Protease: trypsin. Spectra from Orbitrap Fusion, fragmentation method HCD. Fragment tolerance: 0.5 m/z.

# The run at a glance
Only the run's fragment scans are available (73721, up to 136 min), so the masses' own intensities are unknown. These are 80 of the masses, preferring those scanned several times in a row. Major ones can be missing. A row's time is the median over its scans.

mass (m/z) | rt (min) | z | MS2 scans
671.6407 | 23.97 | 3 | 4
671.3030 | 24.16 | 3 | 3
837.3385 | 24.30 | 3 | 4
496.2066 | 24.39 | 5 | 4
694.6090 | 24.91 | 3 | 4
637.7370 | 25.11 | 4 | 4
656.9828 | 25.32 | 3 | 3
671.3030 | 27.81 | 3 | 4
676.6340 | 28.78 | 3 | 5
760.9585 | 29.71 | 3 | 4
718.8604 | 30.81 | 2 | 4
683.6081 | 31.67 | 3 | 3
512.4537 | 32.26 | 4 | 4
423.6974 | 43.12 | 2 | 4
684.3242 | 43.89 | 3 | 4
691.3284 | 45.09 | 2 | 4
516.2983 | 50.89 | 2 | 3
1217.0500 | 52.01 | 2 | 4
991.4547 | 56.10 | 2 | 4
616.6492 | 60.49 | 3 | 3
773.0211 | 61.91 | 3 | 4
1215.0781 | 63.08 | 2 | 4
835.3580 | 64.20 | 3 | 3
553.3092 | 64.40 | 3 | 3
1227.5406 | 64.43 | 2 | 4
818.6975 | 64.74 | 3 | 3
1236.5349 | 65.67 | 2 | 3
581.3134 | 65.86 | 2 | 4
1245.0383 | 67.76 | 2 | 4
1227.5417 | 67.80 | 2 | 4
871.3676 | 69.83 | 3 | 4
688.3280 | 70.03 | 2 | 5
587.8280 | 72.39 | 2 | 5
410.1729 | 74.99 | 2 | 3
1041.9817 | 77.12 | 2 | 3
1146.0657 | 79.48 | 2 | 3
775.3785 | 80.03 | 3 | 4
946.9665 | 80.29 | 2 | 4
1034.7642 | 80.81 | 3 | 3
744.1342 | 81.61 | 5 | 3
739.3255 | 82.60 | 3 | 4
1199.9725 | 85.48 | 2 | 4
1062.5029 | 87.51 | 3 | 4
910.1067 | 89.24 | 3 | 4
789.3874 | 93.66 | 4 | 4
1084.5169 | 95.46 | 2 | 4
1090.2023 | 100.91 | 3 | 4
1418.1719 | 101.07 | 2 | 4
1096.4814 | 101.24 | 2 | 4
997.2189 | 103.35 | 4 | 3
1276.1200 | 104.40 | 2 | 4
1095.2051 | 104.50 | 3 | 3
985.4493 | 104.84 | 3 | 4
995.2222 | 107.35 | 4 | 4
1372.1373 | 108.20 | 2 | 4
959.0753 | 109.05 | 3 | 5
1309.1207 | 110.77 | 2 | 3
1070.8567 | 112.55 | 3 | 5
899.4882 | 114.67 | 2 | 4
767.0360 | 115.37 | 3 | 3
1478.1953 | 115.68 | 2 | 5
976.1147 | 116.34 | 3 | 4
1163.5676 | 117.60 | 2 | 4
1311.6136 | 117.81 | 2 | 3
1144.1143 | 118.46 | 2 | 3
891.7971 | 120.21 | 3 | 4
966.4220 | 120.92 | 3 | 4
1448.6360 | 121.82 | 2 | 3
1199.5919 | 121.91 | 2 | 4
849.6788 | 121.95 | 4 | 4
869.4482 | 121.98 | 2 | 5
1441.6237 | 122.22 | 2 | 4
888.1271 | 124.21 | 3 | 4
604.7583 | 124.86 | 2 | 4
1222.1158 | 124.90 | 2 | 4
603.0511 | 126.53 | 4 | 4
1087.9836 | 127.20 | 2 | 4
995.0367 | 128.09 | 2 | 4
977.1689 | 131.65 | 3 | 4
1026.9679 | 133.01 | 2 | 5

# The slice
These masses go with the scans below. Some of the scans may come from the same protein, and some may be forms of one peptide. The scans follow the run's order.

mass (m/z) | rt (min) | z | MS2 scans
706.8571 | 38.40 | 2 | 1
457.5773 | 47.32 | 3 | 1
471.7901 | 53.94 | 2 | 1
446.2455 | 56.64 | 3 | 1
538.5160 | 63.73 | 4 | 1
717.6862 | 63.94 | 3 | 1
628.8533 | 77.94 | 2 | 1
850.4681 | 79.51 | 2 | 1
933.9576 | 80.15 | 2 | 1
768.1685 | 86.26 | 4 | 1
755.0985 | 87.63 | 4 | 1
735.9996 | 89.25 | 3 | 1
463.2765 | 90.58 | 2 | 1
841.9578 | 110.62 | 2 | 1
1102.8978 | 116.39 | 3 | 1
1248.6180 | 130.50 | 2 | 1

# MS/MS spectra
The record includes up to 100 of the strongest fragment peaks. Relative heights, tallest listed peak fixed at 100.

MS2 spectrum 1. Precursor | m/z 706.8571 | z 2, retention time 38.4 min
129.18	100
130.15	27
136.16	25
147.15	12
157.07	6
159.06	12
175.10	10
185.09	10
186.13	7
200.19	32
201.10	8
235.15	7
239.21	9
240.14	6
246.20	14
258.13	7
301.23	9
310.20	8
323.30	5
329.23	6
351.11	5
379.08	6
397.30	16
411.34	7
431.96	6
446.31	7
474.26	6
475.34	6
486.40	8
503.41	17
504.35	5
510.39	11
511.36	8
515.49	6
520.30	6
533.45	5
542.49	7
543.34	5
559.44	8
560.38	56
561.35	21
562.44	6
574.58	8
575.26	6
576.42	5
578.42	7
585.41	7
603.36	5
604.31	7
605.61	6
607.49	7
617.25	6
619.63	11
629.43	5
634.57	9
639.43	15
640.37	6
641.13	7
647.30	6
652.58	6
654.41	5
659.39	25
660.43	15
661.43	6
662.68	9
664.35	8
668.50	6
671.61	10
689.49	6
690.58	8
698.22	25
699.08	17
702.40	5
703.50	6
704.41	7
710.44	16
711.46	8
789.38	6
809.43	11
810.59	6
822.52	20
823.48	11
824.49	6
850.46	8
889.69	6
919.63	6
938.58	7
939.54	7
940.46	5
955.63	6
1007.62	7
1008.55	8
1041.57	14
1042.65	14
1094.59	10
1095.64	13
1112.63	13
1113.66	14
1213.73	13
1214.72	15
Interpreted peaks: {"147.15": "y(1) +K", "310.20": "y(2) +Y", "397.30": "y(3) +S", "510.39": "y(4) +I", "639.43": "y(5) +E", "710.44": "y(6) +A", "809.43": "y(7) +V", "938.58": "y(8) +E", "1041.57": "y(9) +C", "1112.63": "y(10) +A", "1213.73": "y(11) +T", "671.61": "y(12)(2+) +K", "200.19": "b(2) +AK", "301.23": "b(3) +T", "475.34": "b(5) +AC", "604.31": "b(6) +E", "703.50": "b(7) +V", "129.18": "y(1)-H2O", "1094.59": "y(10)-H2O", "1095.64": "y(10)-NH3", "698.22": "precursor-H2O(2+)", "136.16": "imm Y", "640.37": "y(5) iso1", "711.46": "y(6) iso1", "810.59": "y(7) iso1"}
Assignment: AKTACEVAEISYK (prob. 90%)

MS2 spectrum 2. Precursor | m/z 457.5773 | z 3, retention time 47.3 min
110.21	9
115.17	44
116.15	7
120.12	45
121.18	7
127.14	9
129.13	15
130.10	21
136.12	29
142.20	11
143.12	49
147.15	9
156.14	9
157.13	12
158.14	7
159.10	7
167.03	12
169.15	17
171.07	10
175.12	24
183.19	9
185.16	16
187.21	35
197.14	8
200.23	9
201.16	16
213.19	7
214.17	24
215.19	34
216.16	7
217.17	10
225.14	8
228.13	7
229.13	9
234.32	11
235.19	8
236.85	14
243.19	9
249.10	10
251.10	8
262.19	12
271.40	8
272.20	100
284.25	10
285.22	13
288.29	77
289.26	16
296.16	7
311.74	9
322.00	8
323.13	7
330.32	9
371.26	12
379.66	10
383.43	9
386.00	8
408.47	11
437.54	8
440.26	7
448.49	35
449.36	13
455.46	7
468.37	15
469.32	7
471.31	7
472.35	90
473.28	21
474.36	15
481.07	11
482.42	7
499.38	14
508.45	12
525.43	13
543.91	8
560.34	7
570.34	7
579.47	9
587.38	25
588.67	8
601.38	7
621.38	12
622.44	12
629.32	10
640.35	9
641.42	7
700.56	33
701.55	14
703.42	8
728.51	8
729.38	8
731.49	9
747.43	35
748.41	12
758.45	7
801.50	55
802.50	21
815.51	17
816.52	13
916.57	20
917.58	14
Interpreted peaks: {"175.12": "y(1) +R", "288.29": "y(2) +I", "474.36": "y(4) +AD", "621.38": "y(5) +F", "758.45": "y(6) +H", "815.51": "y(7) +G", "408.47": "y(7)(2+)", "916.57": "y(8) +T", "508.45": "y(9)(2+) +V", "543.91": "y(10)(2+) +A", "579.47": "y(11)(2+) +A", "143.12": "b(2) +AA", "214.17": "b(3) +A", "285.22": "b(4) +A", "455.46": "b(6) +AV", "157.13": "y(1)-H2O", "570.34": "y(11)-H2O(2+)", "440.26": "b(10)-H2O(2+)", "115.17": "a(2)", "110.21": "imm H", "120.12": "imm F", "917.58": "y(8) iso1"}
Assignment: AAAAAVTGHFADIR (prob. 99%)

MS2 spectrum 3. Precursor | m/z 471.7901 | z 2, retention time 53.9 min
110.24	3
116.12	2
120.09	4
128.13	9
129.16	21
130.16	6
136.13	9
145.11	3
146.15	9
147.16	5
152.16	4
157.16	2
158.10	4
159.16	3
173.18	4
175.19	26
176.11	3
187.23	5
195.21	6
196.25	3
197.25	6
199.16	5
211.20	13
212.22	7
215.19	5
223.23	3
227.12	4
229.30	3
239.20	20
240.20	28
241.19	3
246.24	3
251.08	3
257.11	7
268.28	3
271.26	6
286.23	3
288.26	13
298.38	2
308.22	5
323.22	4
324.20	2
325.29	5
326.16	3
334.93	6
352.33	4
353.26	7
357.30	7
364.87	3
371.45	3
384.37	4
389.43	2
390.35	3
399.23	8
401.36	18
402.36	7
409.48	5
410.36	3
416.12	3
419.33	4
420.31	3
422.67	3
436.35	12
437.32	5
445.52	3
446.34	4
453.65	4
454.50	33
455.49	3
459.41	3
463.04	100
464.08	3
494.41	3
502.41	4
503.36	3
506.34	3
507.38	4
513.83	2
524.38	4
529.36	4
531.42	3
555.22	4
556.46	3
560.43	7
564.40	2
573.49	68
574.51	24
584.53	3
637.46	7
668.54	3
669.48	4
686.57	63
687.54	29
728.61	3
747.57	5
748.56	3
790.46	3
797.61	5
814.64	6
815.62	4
Interpreted peaks: {"175.19": "y(1) +R", "288.26": "y(2) +I", "401.36": "y(3) +L", "573.49": "y(5) +TA", "686.57": "y(6) +L", "814.64": "y(7) +Q", "257.11": "b(2) +QQ", "157.16": "y(1)-H2O", "158.10": "y(1)-NH3", "271.26": "y(2)-NH3", "384.37": "y(3)-NH3", "668.54": "y(6)-H2O", "669.48": "y(6)-NH3", "239.20": "b(2)-H2O", "240.20": "b(2)-NH3", "352.33": "b(3)-H2O", "353.26": "b(3)-NH3", "524.38": "b(5)-H2O", "637.46": "b(6)-H2O", "463.04": "precursor-H2O(2+)", "402.36": "y(3) iso1", "574.51": "y(5) iso1", "687.54": "y(6) iso1", "815.62": "y(7) iso1"}
Assignment: QQLTALIR (prob. 99%)

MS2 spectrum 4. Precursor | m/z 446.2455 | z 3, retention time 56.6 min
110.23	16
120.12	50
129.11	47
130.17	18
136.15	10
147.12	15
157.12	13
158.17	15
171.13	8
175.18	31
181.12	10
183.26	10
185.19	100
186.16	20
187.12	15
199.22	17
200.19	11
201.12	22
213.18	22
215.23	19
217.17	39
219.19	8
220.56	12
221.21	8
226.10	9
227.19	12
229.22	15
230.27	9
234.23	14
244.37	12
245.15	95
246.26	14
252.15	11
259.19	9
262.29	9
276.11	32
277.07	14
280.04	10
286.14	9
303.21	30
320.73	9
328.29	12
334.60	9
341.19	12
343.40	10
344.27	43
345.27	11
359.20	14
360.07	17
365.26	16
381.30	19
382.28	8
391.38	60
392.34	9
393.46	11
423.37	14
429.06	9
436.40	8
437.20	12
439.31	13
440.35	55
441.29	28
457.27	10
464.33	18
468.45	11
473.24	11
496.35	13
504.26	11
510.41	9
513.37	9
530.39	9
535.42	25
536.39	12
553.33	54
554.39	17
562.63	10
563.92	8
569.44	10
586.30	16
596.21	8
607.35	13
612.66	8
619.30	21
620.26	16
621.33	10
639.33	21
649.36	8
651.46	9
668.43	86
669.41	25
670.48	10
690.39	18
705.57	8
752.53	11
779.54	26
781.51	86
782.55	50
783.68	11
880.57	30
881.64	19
Interpreted peaks: {"175.18": "y(1) +R", "303.21": "y(2) +Q", "553.33": "y(4) +IH", "668.43": "y(5) +D", "781.51": "y(6) +L", "391.38": "y(6)(2+)", "880.57": "y(7) +V", "612.66": "y(10)(2+) +VDE", "213.18": "b(2) +LV", "328.29": "b(3) +D", "457.27": "b(4) +E", "157.12": "y(1)-H2O", "158.17": "y(1)-NH3", "439.31": "b(4)-H2O", "185.19": "a(2)", "554.39": "y(4) iso1", "782.55": "y(6) iso1", "881.64": "y(7) iso1"}
Assignment: LVDEVLDIHQR (prob. 99%)

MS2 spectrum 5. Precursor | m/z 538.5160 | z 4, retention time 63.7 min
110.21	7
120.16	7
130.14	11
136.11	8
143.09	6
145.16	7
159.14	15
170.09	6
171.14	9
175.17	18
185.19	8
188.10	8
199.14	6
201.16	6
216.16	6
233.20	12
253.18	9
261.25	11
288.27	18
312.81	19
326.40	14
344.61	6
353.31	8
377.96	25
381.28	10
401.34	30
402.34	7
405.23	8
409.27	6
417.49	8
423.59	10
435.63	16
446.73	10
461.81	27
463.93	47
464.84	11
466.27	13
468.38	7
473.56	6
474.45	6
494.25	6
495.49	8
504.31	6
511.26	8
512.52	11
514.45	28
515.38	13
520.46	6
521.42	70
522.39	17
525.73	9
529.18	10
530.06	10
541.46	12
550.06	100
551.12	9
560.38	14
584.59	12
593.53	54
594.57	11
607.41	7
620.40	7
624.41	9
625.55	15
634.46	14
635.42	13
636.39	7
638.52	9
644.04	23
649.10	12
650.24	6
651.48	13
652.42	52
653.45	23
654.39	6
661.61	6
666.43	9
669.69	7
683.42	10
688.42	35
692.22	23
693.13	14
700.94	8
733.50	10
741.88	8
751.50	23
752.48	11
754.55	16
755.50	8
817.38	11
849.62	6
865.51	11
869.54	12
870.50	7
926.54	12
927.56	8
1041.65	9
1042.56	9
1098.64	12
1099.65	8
Interpreted peaks: {"175.17": "y(1) +R", "288.27": "y(2) +L", "401.34": "y(3) +I", "514.45": "y(4) +I", "651.48": "y(5) +H", "754.55": "y(6) +C", "377.96": "y(6)(2+)", "869.54": "y(7) +D", "926.54": "y(8) +G", "463.93": "y(8)(2+)", "1041.65": "y(9) +N[+0.9840]", "521.42": "y(9)(2+)", "1098.64": "y(10) +G", "550.06": "y(10)(2+)", "593.53": "y(11)(2+) +S", "644.04": "y(12)(2+) +T", "700.94": "y(13)(2+) +N", "381.28": "b(3) +WGH", "468.38": "b(4) +S", "652.42": "b(6) +AI", "751.50": "b(7) +V", "865.51": "b(8) +N", "733.50": "b(7)-H2O", "216.16": "a(2)", "353.31": "a(3)", "624.41": "a(6)", "634.46": "y(5)-NH3 or b(6)-H2O", "110.21": "imm H", "159.14": "imm W", "402.34": "y(3) iso1", "515.38": "y(4) iso1", "653.45": "b(6) iso1", "752.48": "b(7) iso1", "755.50": "y(6) iso1", "870.50": "y(7) iso1", "927.56": "y(8) iso1", "1099.65": "y(10) iso1"}
Assignment: WGHSAIVNTSGN[+0.9840]GDCHIILR (prob. 85%)

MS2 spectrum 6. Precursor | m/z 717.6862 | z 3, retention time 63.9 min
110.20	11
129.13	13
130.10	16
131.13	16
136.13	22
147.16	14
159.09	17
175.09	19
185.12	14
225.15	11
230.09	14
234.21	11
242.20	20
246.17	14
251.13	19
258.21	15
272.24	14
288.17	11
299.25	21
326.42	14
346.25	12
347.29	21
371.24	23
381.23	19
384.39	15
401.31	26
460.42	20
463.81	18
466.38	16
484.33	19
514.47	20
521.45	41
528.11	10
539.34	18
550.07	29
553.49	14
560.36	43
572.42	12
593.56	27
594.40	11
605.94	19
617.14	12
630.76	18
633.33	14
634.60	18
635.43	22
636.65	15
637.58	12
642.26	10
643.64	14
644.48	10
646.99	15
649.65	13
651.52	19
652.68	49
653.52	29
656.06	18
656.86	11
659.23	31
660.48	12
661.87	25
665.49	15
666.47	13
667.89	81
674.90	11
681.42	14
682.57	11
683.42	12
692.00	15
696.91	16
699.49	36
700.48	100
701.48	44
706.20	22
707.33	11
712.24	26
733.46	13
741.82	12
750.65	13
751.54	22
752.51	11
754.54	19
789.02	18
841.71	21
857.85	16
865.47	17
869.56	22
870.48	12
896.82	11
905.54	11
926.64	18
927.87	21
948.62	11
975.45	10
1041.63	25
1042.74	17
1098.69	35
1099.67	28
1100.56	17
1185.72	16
The same neutral mass as scan 5, at another charge and at about the same time. The peaks in common include scan 5's y(6), y(7), y(8), y(9), y(9)(2+), y(10), y(10)(2+) and y(11)(2+).
Interpreted peaks: {"401.31": "y(3) +ILR", "514.47": "y(4) +I", "651.52": "y(5) +H", "754.54": "y(6) +C", "869.56": "y(7) +D", "926.64": "y(8) +G", "1041.63": "y(9) +N[+0.9840]", "521.45": "y(9)(2+)", "1098.69": "y(10) +G", "550.07": "y(10)(2+)", "1185.72": "y(11) +S", "593.56": "y(11)(2+)", "750.65": "y(14)(2+) +VNT", "381.23": "b(3) +WGH", "539.34": "b(5) +SA", "751.54": "b(7) +IV", "865.47": "b(8) +N", "699.49": "b(14)(2+)", "384.39": "y(3)-NH3", "733.46": "b(7)-H2O", "948.62": "b(9)-H2O", "110.20": "imm H", "752.51": "b(7) iso1", "870.48": "y(7) iso1", "1042.74": "y(9) iso1", "1099.67": "y(10) iso1"}
Assignment: WGHSAIVNTSGN[+0.9840]GDCHIILR (prob. 90%)

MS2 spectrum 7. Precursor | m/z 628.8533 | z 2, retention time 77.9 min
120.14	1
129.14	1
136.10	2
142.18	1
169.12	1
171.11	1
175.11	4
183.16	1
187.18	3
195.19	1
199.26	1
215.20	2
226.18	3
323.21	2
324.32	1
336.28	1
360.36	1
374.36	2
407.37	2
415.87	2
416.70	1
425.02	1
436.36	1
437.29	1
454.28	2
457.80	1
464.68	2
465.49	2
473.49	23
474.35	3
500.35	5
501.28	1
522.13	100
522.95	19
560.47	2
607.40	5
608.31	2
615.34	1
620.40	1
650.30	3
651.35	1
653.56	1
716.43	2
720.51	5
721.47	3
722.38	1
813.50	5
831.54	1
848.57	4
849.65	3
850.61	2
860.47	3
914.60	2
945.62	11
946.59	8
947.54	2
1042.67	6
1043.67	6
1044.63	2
Interpreted peaks: {"175.11": "y(1) +R", "607.40": "y(5)", "848.57": "y(7) +QI", "945.62": "y(8) +P", "473.49": "y(8)(2+)", "1042.67": "y(9) +P", "522.13": "y(9)(2+)", "215.20": "b(2) +LT", "415.87": "y(7)-H2O(2+)", "187.18": "a(2)", "608.31": "y(5) iso1"}
Assignment: LTPPQISTLMR (prob. 90%)

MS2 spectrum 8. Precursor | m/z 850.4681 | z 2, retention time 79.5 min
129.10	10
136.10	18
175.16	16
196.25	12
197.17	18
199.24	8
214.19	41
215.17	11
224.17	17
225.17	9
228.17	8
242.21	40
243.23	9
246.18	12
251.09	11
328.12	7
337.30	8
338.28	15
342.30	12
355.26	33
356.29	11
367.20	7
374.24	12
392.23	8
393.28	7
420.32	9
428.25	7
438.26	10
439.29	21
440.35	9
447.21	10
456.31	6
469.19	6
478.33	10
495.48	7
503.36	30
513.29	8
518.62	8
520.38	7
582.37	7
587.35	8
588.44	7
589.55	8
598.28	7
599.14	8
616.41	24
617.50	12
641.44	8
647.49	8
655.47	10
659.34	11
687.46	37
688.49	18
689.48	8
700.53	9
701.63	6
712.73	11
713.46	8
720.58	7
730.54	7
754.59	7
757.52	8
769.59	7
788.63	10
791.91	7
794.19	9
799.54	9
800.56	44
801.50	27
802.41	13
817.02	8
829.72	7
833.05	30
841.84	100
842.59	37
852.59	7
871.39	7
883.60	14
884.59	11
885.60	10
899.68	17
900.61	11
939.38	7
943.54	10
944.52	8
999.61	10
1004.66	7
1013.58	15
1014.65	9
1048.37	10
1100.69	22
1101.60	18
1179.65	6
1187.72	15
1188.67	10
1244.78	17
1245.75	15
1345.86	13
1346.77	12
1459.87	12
Interpreted peaks: {"175.16": "y(1) +R", "246.18": "y(2) +A", "374.24": "y(3) +Q", "503.36": "y(4) +E", "616.41": "y(5) +L", "800.56": "y(7) +LA", "899.68": "y(8) +V", "1100.69": "y(10) +SN", "1187.72": "y(11) +S", "1244.78": "y(12) +G", "1345.86": "y(13) +T", "242.21": "b(2) +QL", "355.26": "b(3) +L", "456.31": "b(4) +T", "513.29": "b(5) +G", "228.17": "y(2)-H2O", "224.17": "b(2)-H2O", "337.30": "b(3)-H2O", "338.28": "b(3)-NH3", "438.26": "b(4)-H2O", "439.29": "b(4)-NH3", "495.48": "b(5)-H2O", "582.37": "b(6)-H2O", "883.60": "b(9)-NH3", "1179.65": "b(12)-H2O", "214.19": "a(2)", "428.25": "a(4)", "687.46": "y(6) or b(7)", "1013.58": "y(9) or b(10)", "841.84": "precursor-H2O(2+)", "617.50": "y(5) iso1", "1101.60": "y(10) iso1", "1188.67": "y(11) iso1", "1245.75": "y(12) iso1", "1346.77": "y(13) iso1"}
Assignment: QLLTGSSNVLALEQAR (prob. 99%)

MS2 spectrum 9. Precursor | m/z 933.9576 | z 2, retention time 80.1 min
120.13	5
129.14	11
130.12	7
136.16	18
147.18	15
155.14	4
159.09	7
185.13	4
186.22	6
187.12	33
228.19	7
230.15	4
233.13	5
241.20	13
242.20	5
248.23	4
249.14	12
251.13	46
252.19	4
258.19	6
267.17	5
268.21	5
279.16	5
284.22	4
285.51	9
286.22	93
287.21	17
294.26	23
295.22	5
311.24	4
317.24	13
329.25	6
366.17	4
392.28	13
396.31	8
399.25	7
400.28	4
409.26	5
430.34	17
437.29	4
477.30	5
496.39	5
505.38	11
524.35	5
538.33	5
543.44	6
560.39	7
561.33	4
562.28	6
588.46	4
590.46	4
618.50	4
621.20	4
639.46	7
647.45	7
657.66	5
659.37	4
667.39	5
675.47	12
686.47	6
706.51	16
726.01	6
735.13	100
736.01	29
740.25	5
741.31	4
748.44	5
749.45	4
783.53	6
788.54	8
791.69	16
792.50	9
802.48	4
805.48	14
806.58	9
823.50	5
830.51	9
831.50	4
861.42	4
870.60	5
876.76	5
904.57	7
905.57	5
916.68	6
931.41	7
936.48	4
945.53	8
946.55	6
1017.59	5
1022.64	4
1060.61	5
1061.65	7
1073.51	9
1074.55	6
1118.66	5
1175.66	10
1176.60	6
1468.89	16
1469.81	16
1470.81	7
Interpreted peaks: {"147.18": "y(1) +K", "294.26": "y(2) +F", "409.26": "y(3) +D", "538.33": "y(4) +E", "667.39": "y(5) +E", "830.51": "y(6) +Y", "945.53": "y(7) +D", "1073.51": "y(8) +K", "686.47": "y(11)(2+) +GLQ", "1468.89": "y(12) +P", "735.13": "y(12)(2+)", "791.69": "y(13)(2+) +I", "187.12": "b(2) +DA", "286.22": "b(3) +V", "399.25": "b(4) +I", "496.39": "b(5) +P", "129.14": "y(1)-H2O", "392.28": "y(3)-NH3", "904.57": "b(9)-H2O", "159.09": "a(2)", "258.19": "a(3)", "120.13": "imm F", "136.16": "imm Y", "831.50": "y(6) iso1", "946.55": "y(7) iso1", "1074.55": "y(8) iso1", "1469.81": "y(12) iso1"}
Assignment: DAVIPGLQKDYEEDFK (prob. 50%) or DAVIPGIQKDYEEDFK (prob. 50%)
These differ only by I and L, which have the same mass.

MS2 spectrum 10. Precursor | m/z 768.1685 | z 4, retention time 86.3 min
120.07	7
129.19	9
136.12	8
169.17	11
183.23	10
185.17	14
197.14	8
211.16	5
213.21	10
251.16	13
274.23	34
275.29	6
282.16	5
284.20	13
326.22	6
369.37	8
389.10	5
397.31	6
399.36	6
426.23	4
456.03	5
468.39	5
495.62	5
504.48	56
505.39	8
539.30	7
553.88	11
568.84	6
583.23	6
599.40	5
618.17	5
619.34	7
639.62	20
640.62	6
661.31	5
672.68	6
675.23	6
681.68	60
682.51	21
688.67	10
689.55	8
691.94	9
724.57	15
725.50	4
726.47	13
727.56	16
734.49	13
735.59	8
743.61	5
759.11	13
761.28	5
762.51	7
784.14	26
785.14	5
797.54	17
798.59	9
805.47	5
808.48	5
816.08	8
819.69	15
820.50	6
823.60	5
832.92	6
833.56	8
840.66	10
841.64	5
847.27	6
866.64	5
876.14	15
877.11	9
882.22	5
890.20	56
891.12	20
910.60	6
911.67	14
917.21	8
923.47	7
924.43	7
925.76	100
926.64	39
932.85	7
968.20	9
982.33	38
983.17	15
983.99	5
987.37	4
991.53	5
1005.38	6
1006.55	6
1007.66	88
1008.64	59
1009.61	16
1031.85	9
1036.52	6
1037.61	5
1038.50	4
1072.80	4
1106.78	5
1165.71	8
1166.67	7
Interpreted peaks: {"274.23": "y(2) +VR", "726.47": "y(6)", "797.54": "y(7) +A", "910.60": "y(8) +L", "1007.66": "y(9) +P", "504.48": "y(9)(2+)", "1106.78": "y(10) +V", "553.88": "y(10)(2+)", "213.21": "b(2) +VL", "284.20": "b(3) +A", "397.31": "b(4) +L", "468.39": "b(5) +A", "724.57": "b(14)(2+)", "890.20": "b(17)(2+) +SED", "925.76": "b(18)(2+) +A", "982.33": "b(19)(2+) +L", "1031.85": "b(20)(2+) +V", "185.17": "a(2)", "639.62": "b(12)(2+) or y(5)", "759.11": "b(15)-H2O(2+) or y(14)-H2O(2+)", "798.59": "y(7) iso1", "1008.64": "y(9) iso1"}
Assignment: VLALAALHHHVDVASEDALVPLASHLDVR picked at isotope +1 (prob. 65%)

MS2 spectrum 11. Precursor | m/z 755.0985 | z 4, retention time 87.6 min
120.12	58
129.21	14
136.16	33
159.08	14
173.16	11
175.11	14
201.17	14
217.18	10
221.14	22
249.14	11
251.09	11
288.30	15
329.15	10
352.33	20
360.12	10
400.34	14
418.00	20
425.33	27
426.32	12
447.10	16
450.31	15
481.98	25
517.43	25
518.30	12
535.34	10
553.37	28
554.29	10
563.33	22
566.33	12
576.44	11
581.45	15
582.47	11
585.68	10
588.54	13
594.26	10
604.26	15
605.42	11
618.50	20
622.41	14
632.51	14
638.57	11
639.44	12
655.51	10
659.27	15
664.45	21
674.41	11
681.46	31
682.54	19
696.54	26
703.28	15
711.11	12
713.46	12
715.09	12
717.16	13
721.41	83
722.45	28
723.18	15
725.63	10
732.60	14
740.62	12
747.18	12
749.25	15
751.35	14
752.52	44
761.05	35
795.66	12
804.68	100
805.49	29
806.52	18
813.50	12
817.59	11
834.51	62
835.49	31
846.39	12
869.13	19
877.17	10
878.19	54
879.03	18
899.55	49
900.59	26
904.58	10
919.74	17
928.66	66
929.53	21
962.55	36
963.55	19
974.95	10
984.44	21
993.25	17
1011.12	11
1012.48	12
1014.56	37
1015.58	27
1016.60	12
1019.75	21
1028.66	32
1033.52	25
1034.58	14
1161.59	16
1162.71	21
Interpreted peaks: {"175.11": "y(1) +R", "288.30": "y(2) +L", "425.33": "y(3) +H", "553.37": "y(4) +Q", "681.46": "y(5) +Q", "752.52": "y(6) +A", "899.55": "y(7) +F", "1014.56": "y(8) +D", "1161.59": "y(9) +F", "761.05": "y(12)(2+) +EDD", "804.68": "y(13)(2+) +S", "878.19": "y(14)(2+) +F", "928.66": "y(15)(2+) +T", "1028.66": "y(17)(2+) +AE", "400.34": "b(4)", "563.33": "b(5) +Y", "721.41": "b(7) +TG", "834.51": "b(8) +L", "418.00": "b(8)(2+)", "962.55": "b(9) +Q", "481.98": "b(9)(2+)", "1033.52": "b(10) +A", "517.43": "b(10)(2+)", "1162.71": "b(11) +E", "632.51": "b(12)(2+) +T", "535.34": "y(4)-H2O or a(5)", "664.45": "b(6) or y(5)-NH3", "120.12": "imm F", "136.16": "imm Y", "554.29": "y(4) iso1", "722.45": "b(7) iso1", "835.49": "b(8) iso1", "900.59": "y(7) iso1", "963.55": "b(9) iso1", "1034.58": "b(10) iso1"}
Assignment: KGDVYTGLQAETFSEDDFDFAQQHLR (prob. 99%)

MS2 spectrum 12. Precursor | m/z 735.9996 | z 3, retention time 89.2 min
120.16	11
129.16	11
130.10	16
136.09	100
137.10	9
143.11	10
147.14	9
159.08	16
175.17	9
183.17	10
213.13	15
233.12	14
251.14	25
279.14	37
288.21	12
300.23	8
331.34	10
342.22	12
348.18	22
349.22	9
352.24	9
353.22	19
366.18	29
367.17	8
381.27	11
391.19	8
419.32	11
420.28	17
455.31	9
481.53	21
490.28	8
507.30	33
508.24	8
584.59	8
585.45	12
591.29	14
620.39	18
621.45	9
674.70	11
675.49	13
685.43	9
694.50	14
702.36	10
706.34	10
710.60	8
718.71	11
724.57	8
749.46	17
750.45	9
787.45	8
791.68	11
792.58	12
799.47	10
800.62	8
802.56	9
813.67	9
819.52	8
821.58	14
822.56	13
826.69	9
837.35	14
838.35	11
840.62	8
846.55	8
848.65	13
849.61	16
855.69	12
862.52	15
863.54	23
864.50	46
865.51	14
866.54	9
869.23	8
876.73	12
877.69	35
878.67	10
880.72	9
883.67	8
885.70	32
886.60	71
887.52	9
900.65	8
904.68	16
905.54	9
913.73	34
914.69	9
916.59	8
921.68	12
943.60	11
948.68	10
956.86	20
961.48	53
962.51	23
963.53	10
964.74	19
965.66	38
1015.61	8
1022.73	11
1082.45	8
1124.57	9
Interpreted peaks: {"175.17": "y(1) +R", "420.28": "y(4) +GGM", "507.30": "y(5) +S", "620.39": "y(6) +L", "749.46": "y(7) +E", "864.50": "y(8) +D", "961.48": "y(9) +P", "1124.57": "y(10) +Y", "710.60": "y(13)(2+) +AHS", "913.73": "y(16)(2+) +ENY", "381.27": "b(4)", "787.45": "b(7) +ENY", "288.21": "y(2)-H2O", "490.28": "y(5)-NH3", "846.55": "y(8)-H2O", "251.14": "b(3)-NH3", "183.17": "a(2)", "136.09": "imm Y", "508.24": "y(5) iso1", "621.45": "y(6) iso1", "750.45": "y(7) iso1", "865.51": "y(8) iso1", "962.51": "y(9) iso1"}
Assignment: (-17.03)-QVGLENYAHSYPDELSGGMR (prob. 99%)

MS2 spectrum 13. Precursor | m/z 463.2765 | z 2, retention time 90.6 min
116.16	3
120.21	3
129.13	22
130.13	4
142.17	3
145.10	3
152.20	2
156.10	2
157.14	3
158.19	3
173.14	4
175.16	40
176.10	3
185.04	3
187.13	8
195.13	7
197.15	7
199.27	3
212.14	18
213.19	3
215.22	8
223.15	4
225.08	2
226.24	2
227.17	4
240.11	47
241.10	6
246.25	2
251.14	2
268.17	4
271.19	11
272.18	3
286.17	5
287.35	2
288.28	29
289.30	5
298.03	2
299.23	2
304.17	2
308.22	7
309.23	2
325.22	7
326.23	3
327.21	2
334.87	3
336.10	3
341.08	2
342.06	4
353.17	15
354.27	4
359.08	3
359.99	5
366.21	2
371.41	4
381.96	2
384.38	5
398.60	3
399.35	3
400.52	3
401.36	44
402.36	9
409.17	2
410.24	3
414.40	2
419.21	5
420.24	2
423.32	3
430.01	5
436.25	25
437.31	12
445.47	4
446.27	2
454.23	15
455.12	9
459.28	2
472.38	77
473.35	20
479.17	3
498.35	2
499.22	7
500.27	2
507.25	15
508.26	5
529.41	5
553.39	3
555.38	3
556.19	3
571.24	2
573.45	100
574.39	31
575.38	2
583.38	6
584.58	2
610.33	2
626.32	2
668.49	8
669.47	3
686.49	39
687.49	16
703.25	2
Relative to scan 3, this peptide measures about 17.03 Da lighter. The peaks in common include scan 3's y(1), y(2), y(3), y(5) and y(6). Moved by the same mass: scan 3's b(2) to 240.11.
Interpreted peaks: {"175.16": "y(1) +R", "288.28": "y(2) +I", "401.36": "y(3) +L", "472.38": "y(4) +A", "573.45": "y(5) +T", "686.49": "y(6) +L", "240.11": "b(2) +(-17.03)-QQ", "353.17": "b(3) +L", "454.23": "b(4) +T", "157.14": "y(1)-H2O", "271.19": "y(2)-NH3", "555.38": "y(5)-H2O", "668.49": "y(6)-H2O", "223.15": "b(2)-NH3", "336.10": "b(3)-NH3", "436.25": "b(4)-H2O", "507.25": "b(5)-H2O", "212.14": "a(2)", "325.22": "a(3)", "354.27": "b(3) iso1", "402.36": "y(3) iso1", "473.35": "y(4) iso1", "574.39": "y(5) iso1", "687.49": "y(6) iso1"}
Assignment: (-17.03)-QQLTALIR (prob. 99%)

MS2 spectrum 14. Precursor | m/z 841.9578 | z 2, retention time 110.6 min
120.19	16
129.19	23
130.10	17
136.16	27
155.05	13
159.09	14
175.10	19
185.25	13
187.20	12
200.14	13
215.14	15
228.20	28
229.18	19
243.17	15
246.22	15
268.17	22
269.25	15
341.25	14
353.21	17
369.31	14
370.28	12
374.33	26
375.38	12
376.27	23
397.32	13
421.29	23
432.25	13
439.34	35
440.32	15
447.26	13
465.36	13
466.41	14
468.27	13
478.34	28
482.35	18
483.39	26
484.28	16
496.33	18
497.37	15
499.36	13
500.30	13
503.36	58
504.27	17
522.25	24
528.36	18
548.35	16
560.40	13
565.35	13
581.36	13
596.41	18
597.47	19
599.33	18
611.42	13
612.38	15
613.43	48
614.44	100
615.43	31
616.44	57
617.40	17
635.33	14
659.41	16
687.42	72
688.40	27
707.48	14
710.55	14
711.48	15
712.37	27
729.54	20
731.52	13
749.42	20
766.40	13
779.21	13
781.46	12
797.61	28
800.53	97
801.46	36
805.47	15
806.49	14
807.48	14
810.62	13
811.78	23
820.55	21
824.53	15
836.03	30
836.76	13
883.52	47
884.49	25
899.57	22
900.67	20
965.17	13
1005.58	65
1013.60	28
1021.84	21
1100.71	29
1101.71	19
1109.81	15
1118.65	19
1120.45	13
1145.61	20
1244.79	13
Relative to scan 8, the neutral mass is about 17.02 Da lighter. Shared peaks include scan 8's y(2), y(3), y(4), y(5), y(7), y(8), y(10) and y(12). Moved by the same mass: that scan's b(4) to 439.34, b(5) to 496.33.
Interpreted peaks: {"175.10": "y(1) +R", "246.22": "y(2) +A", "374.33": "y(3) +Q", "503.36": "y(4) +E", "616.44": "y(5) +L", "687.42": "y(6) +A", "800.53": "y(7) +L", "899.57": "y(8) +V", "1013.60": "y(9) +N", "1100.71": "y(10) +S", "1244.79": "y(12) +GS", "439.34": "b(4)", "496.33": "b(5) +G", "883.52": "b(9)", "228.20": "y(2)-H2O", "421.29": "b(4)-H2O", "478.34": "b(5)-H2O", "565.35": "b(6)-H2O", "766.40": "b(8)-H2O", "504.27": "y(4) iso1", "617.40": "y(5) iso1", "688.40": "y(6) iso1", "801.46": "y(7) iso1", "884.49": "b(9) iso1", "1101.71": "y(10) iso1"}
Assignment: (-17.03)-QLLTGSSNVLALEQAR (prob. 99%)

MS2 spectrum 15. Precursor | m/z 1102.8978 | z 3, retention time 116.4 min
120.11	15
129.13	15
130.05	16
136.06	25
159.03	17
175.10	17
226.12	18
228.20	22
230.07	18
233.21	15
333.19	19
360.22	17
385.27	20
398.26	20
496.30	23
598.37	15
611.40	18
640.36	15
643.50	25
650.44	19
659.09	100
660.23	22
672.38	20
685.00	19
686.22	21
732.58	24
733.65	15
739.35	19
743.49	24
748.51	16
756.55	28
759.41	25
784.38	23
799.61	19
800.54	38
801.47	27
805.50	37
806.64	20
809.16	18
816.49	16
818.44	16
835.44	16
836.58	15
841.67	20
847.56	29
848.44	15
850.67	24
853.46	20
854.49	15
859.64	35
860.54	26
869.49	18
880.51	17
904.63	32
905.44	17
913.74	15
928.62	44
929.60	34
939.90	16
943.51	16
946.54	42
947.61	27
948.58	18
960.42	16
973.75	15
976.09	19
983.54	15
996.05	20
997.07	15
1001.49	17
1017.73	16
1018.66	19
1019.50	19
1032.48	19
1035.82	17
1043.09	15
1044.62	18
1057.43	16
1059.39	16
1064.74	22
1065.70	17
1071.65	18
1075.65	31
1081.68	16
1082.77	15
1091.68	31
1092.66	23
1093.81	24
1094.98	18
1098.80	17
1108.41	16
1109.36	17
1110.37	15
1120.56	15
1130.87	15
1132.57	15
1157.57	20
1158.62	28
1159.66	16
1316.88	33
Interpreted peaks: {"175.10": "y(1) +R", "743.49": "y(7)", "800.54": "y(8) +G", "928.62": "y(9) +Q", "1091.68": "y(10) +Y", "1316.88": "y(12) +PQ", "659.09": "y(12)(2+)", "732.58": "y(13)(2+) +F", "1075.65": "y(19)(2+)", "1132.57": "y(20)(2+) +N", "818.44": "b(7)", "946.54": "b(8) +Q", "1157.57": "b(10) +PN", "996.05": "b(17)(2+)", "1044.62": "b(18)(2+) +P", "228.20": "y(2)-H2O", "799.61": "b(14)-H2O(2+)", "233.21": "a(2)", "672.38": "b(6)-H2O or y(6)", "120.11": "imm F", "136.06": "imm Y", "947.61": "b(8) iso1", "1092.66": "y(10) iso1"}
Assignment: FLDEKGQQPNPDFVLN(+0.98)FPQYQGASILLAR (prob. 50%) or FLDEKGQQPN(+0.98)PDFVLNFPQYQGASILLAR (prob. 40%)
The peaks do not settle the modification site.

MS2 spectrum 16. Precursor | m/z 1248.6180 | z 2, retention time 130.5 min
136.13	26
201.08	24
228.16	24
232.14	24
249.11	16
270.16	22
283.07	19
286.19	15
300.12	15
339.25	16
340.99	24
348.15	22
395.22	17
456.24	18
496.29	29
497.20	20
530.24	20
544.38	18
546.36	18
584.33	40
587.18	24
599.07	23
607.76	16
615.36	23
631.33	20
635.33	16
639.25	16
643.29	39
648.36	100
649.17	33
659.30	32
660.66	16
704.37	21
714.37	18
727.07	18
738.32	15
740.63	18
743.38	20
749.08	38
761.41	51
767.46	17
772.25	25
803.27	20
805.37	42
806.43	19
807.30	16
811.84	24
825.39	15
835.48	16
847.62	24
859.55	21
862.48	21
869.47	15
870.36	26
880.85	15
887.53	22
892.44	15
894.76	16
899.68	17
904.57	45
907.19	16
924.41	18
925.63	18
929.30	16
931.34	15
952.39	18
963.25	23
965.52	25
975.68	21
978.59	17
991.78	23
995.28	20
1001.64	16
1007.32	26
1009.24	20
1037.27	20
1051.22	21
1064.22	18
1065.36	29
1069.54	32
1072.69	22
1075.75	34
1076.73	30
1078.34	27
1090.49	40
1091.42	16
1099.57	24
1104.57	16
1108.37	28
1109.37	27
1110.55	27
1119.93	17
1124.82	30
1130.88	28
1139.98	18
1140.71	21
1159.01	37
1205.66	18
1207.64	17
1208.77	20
Interpreted peaks: {"232.14": "y(2) +GR", "648.36": "y(6)", "761.41": "y(7) +L", "862.48": "y(8) +T", "975.68": "y(9) +L", "1090.49": "y(10) +D", "659.30": "y(12)(2+) +IL", "201.08": "b(2) +EA", "635.33": "b(6)", "631.33": "y(6)-NH3", "546.36": "b(5)-H2O", "714.37": "b(7)-H2O", "286.19": "a(3)", "704.37": "a(7)", "136.13": "imm Y", "649.17": "y(6) iso1", "1091.42": "y(10) iso1"}
Assignment: EALYSAPYDAVILDLTLPGM(+15.99)DGR (prob. 90%)

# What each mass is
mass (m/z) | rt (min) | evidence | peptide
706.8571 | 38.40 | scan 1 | AKTACEVAEISYK
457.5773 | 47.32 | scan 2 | AAAAAVTGHFADIR
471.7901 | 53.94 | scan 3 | QQLTALIR
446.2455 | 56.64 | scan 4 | LVDEVLDIHQR
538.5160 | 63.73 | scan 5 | WGHSAIVNTSGN[+0.9840]GDCHIILR
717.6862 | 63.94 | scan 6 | WGHSAIVNTSGN[+0.9840]GDCHIILR
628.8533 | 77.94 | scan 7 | LTPPQISTLMR
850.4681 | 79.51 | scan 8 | QLLTGSSNVLALEQAR
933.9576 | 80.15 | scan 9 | DAVIPGLQKDYEEDFK (I or L uncertain)
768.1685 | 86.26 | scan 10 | VLALAALHHHVDVASEDALVPLASHLDVR picked at isotope +1 (uncertain)
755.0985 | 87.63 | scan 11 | KGDVYTGLQAETFSEDDFDFAQQHLR
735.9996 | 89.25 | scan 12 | (-17.03)-QVGLENYAHSYPDELSGGMR
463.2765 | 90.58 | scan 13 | (-17.03)-QQLTALIR
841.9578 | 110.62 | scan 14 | (-17.03)-QLLTGSSNVLALEQAR
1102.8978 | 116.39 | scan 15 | FLDEKGQQPNPDFVLN(+0.98)FPQYQGASILLAR (site uncertain)
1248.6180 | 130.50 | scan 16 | EALYSAPYDAVILDLTLPGM(+15.99)DGR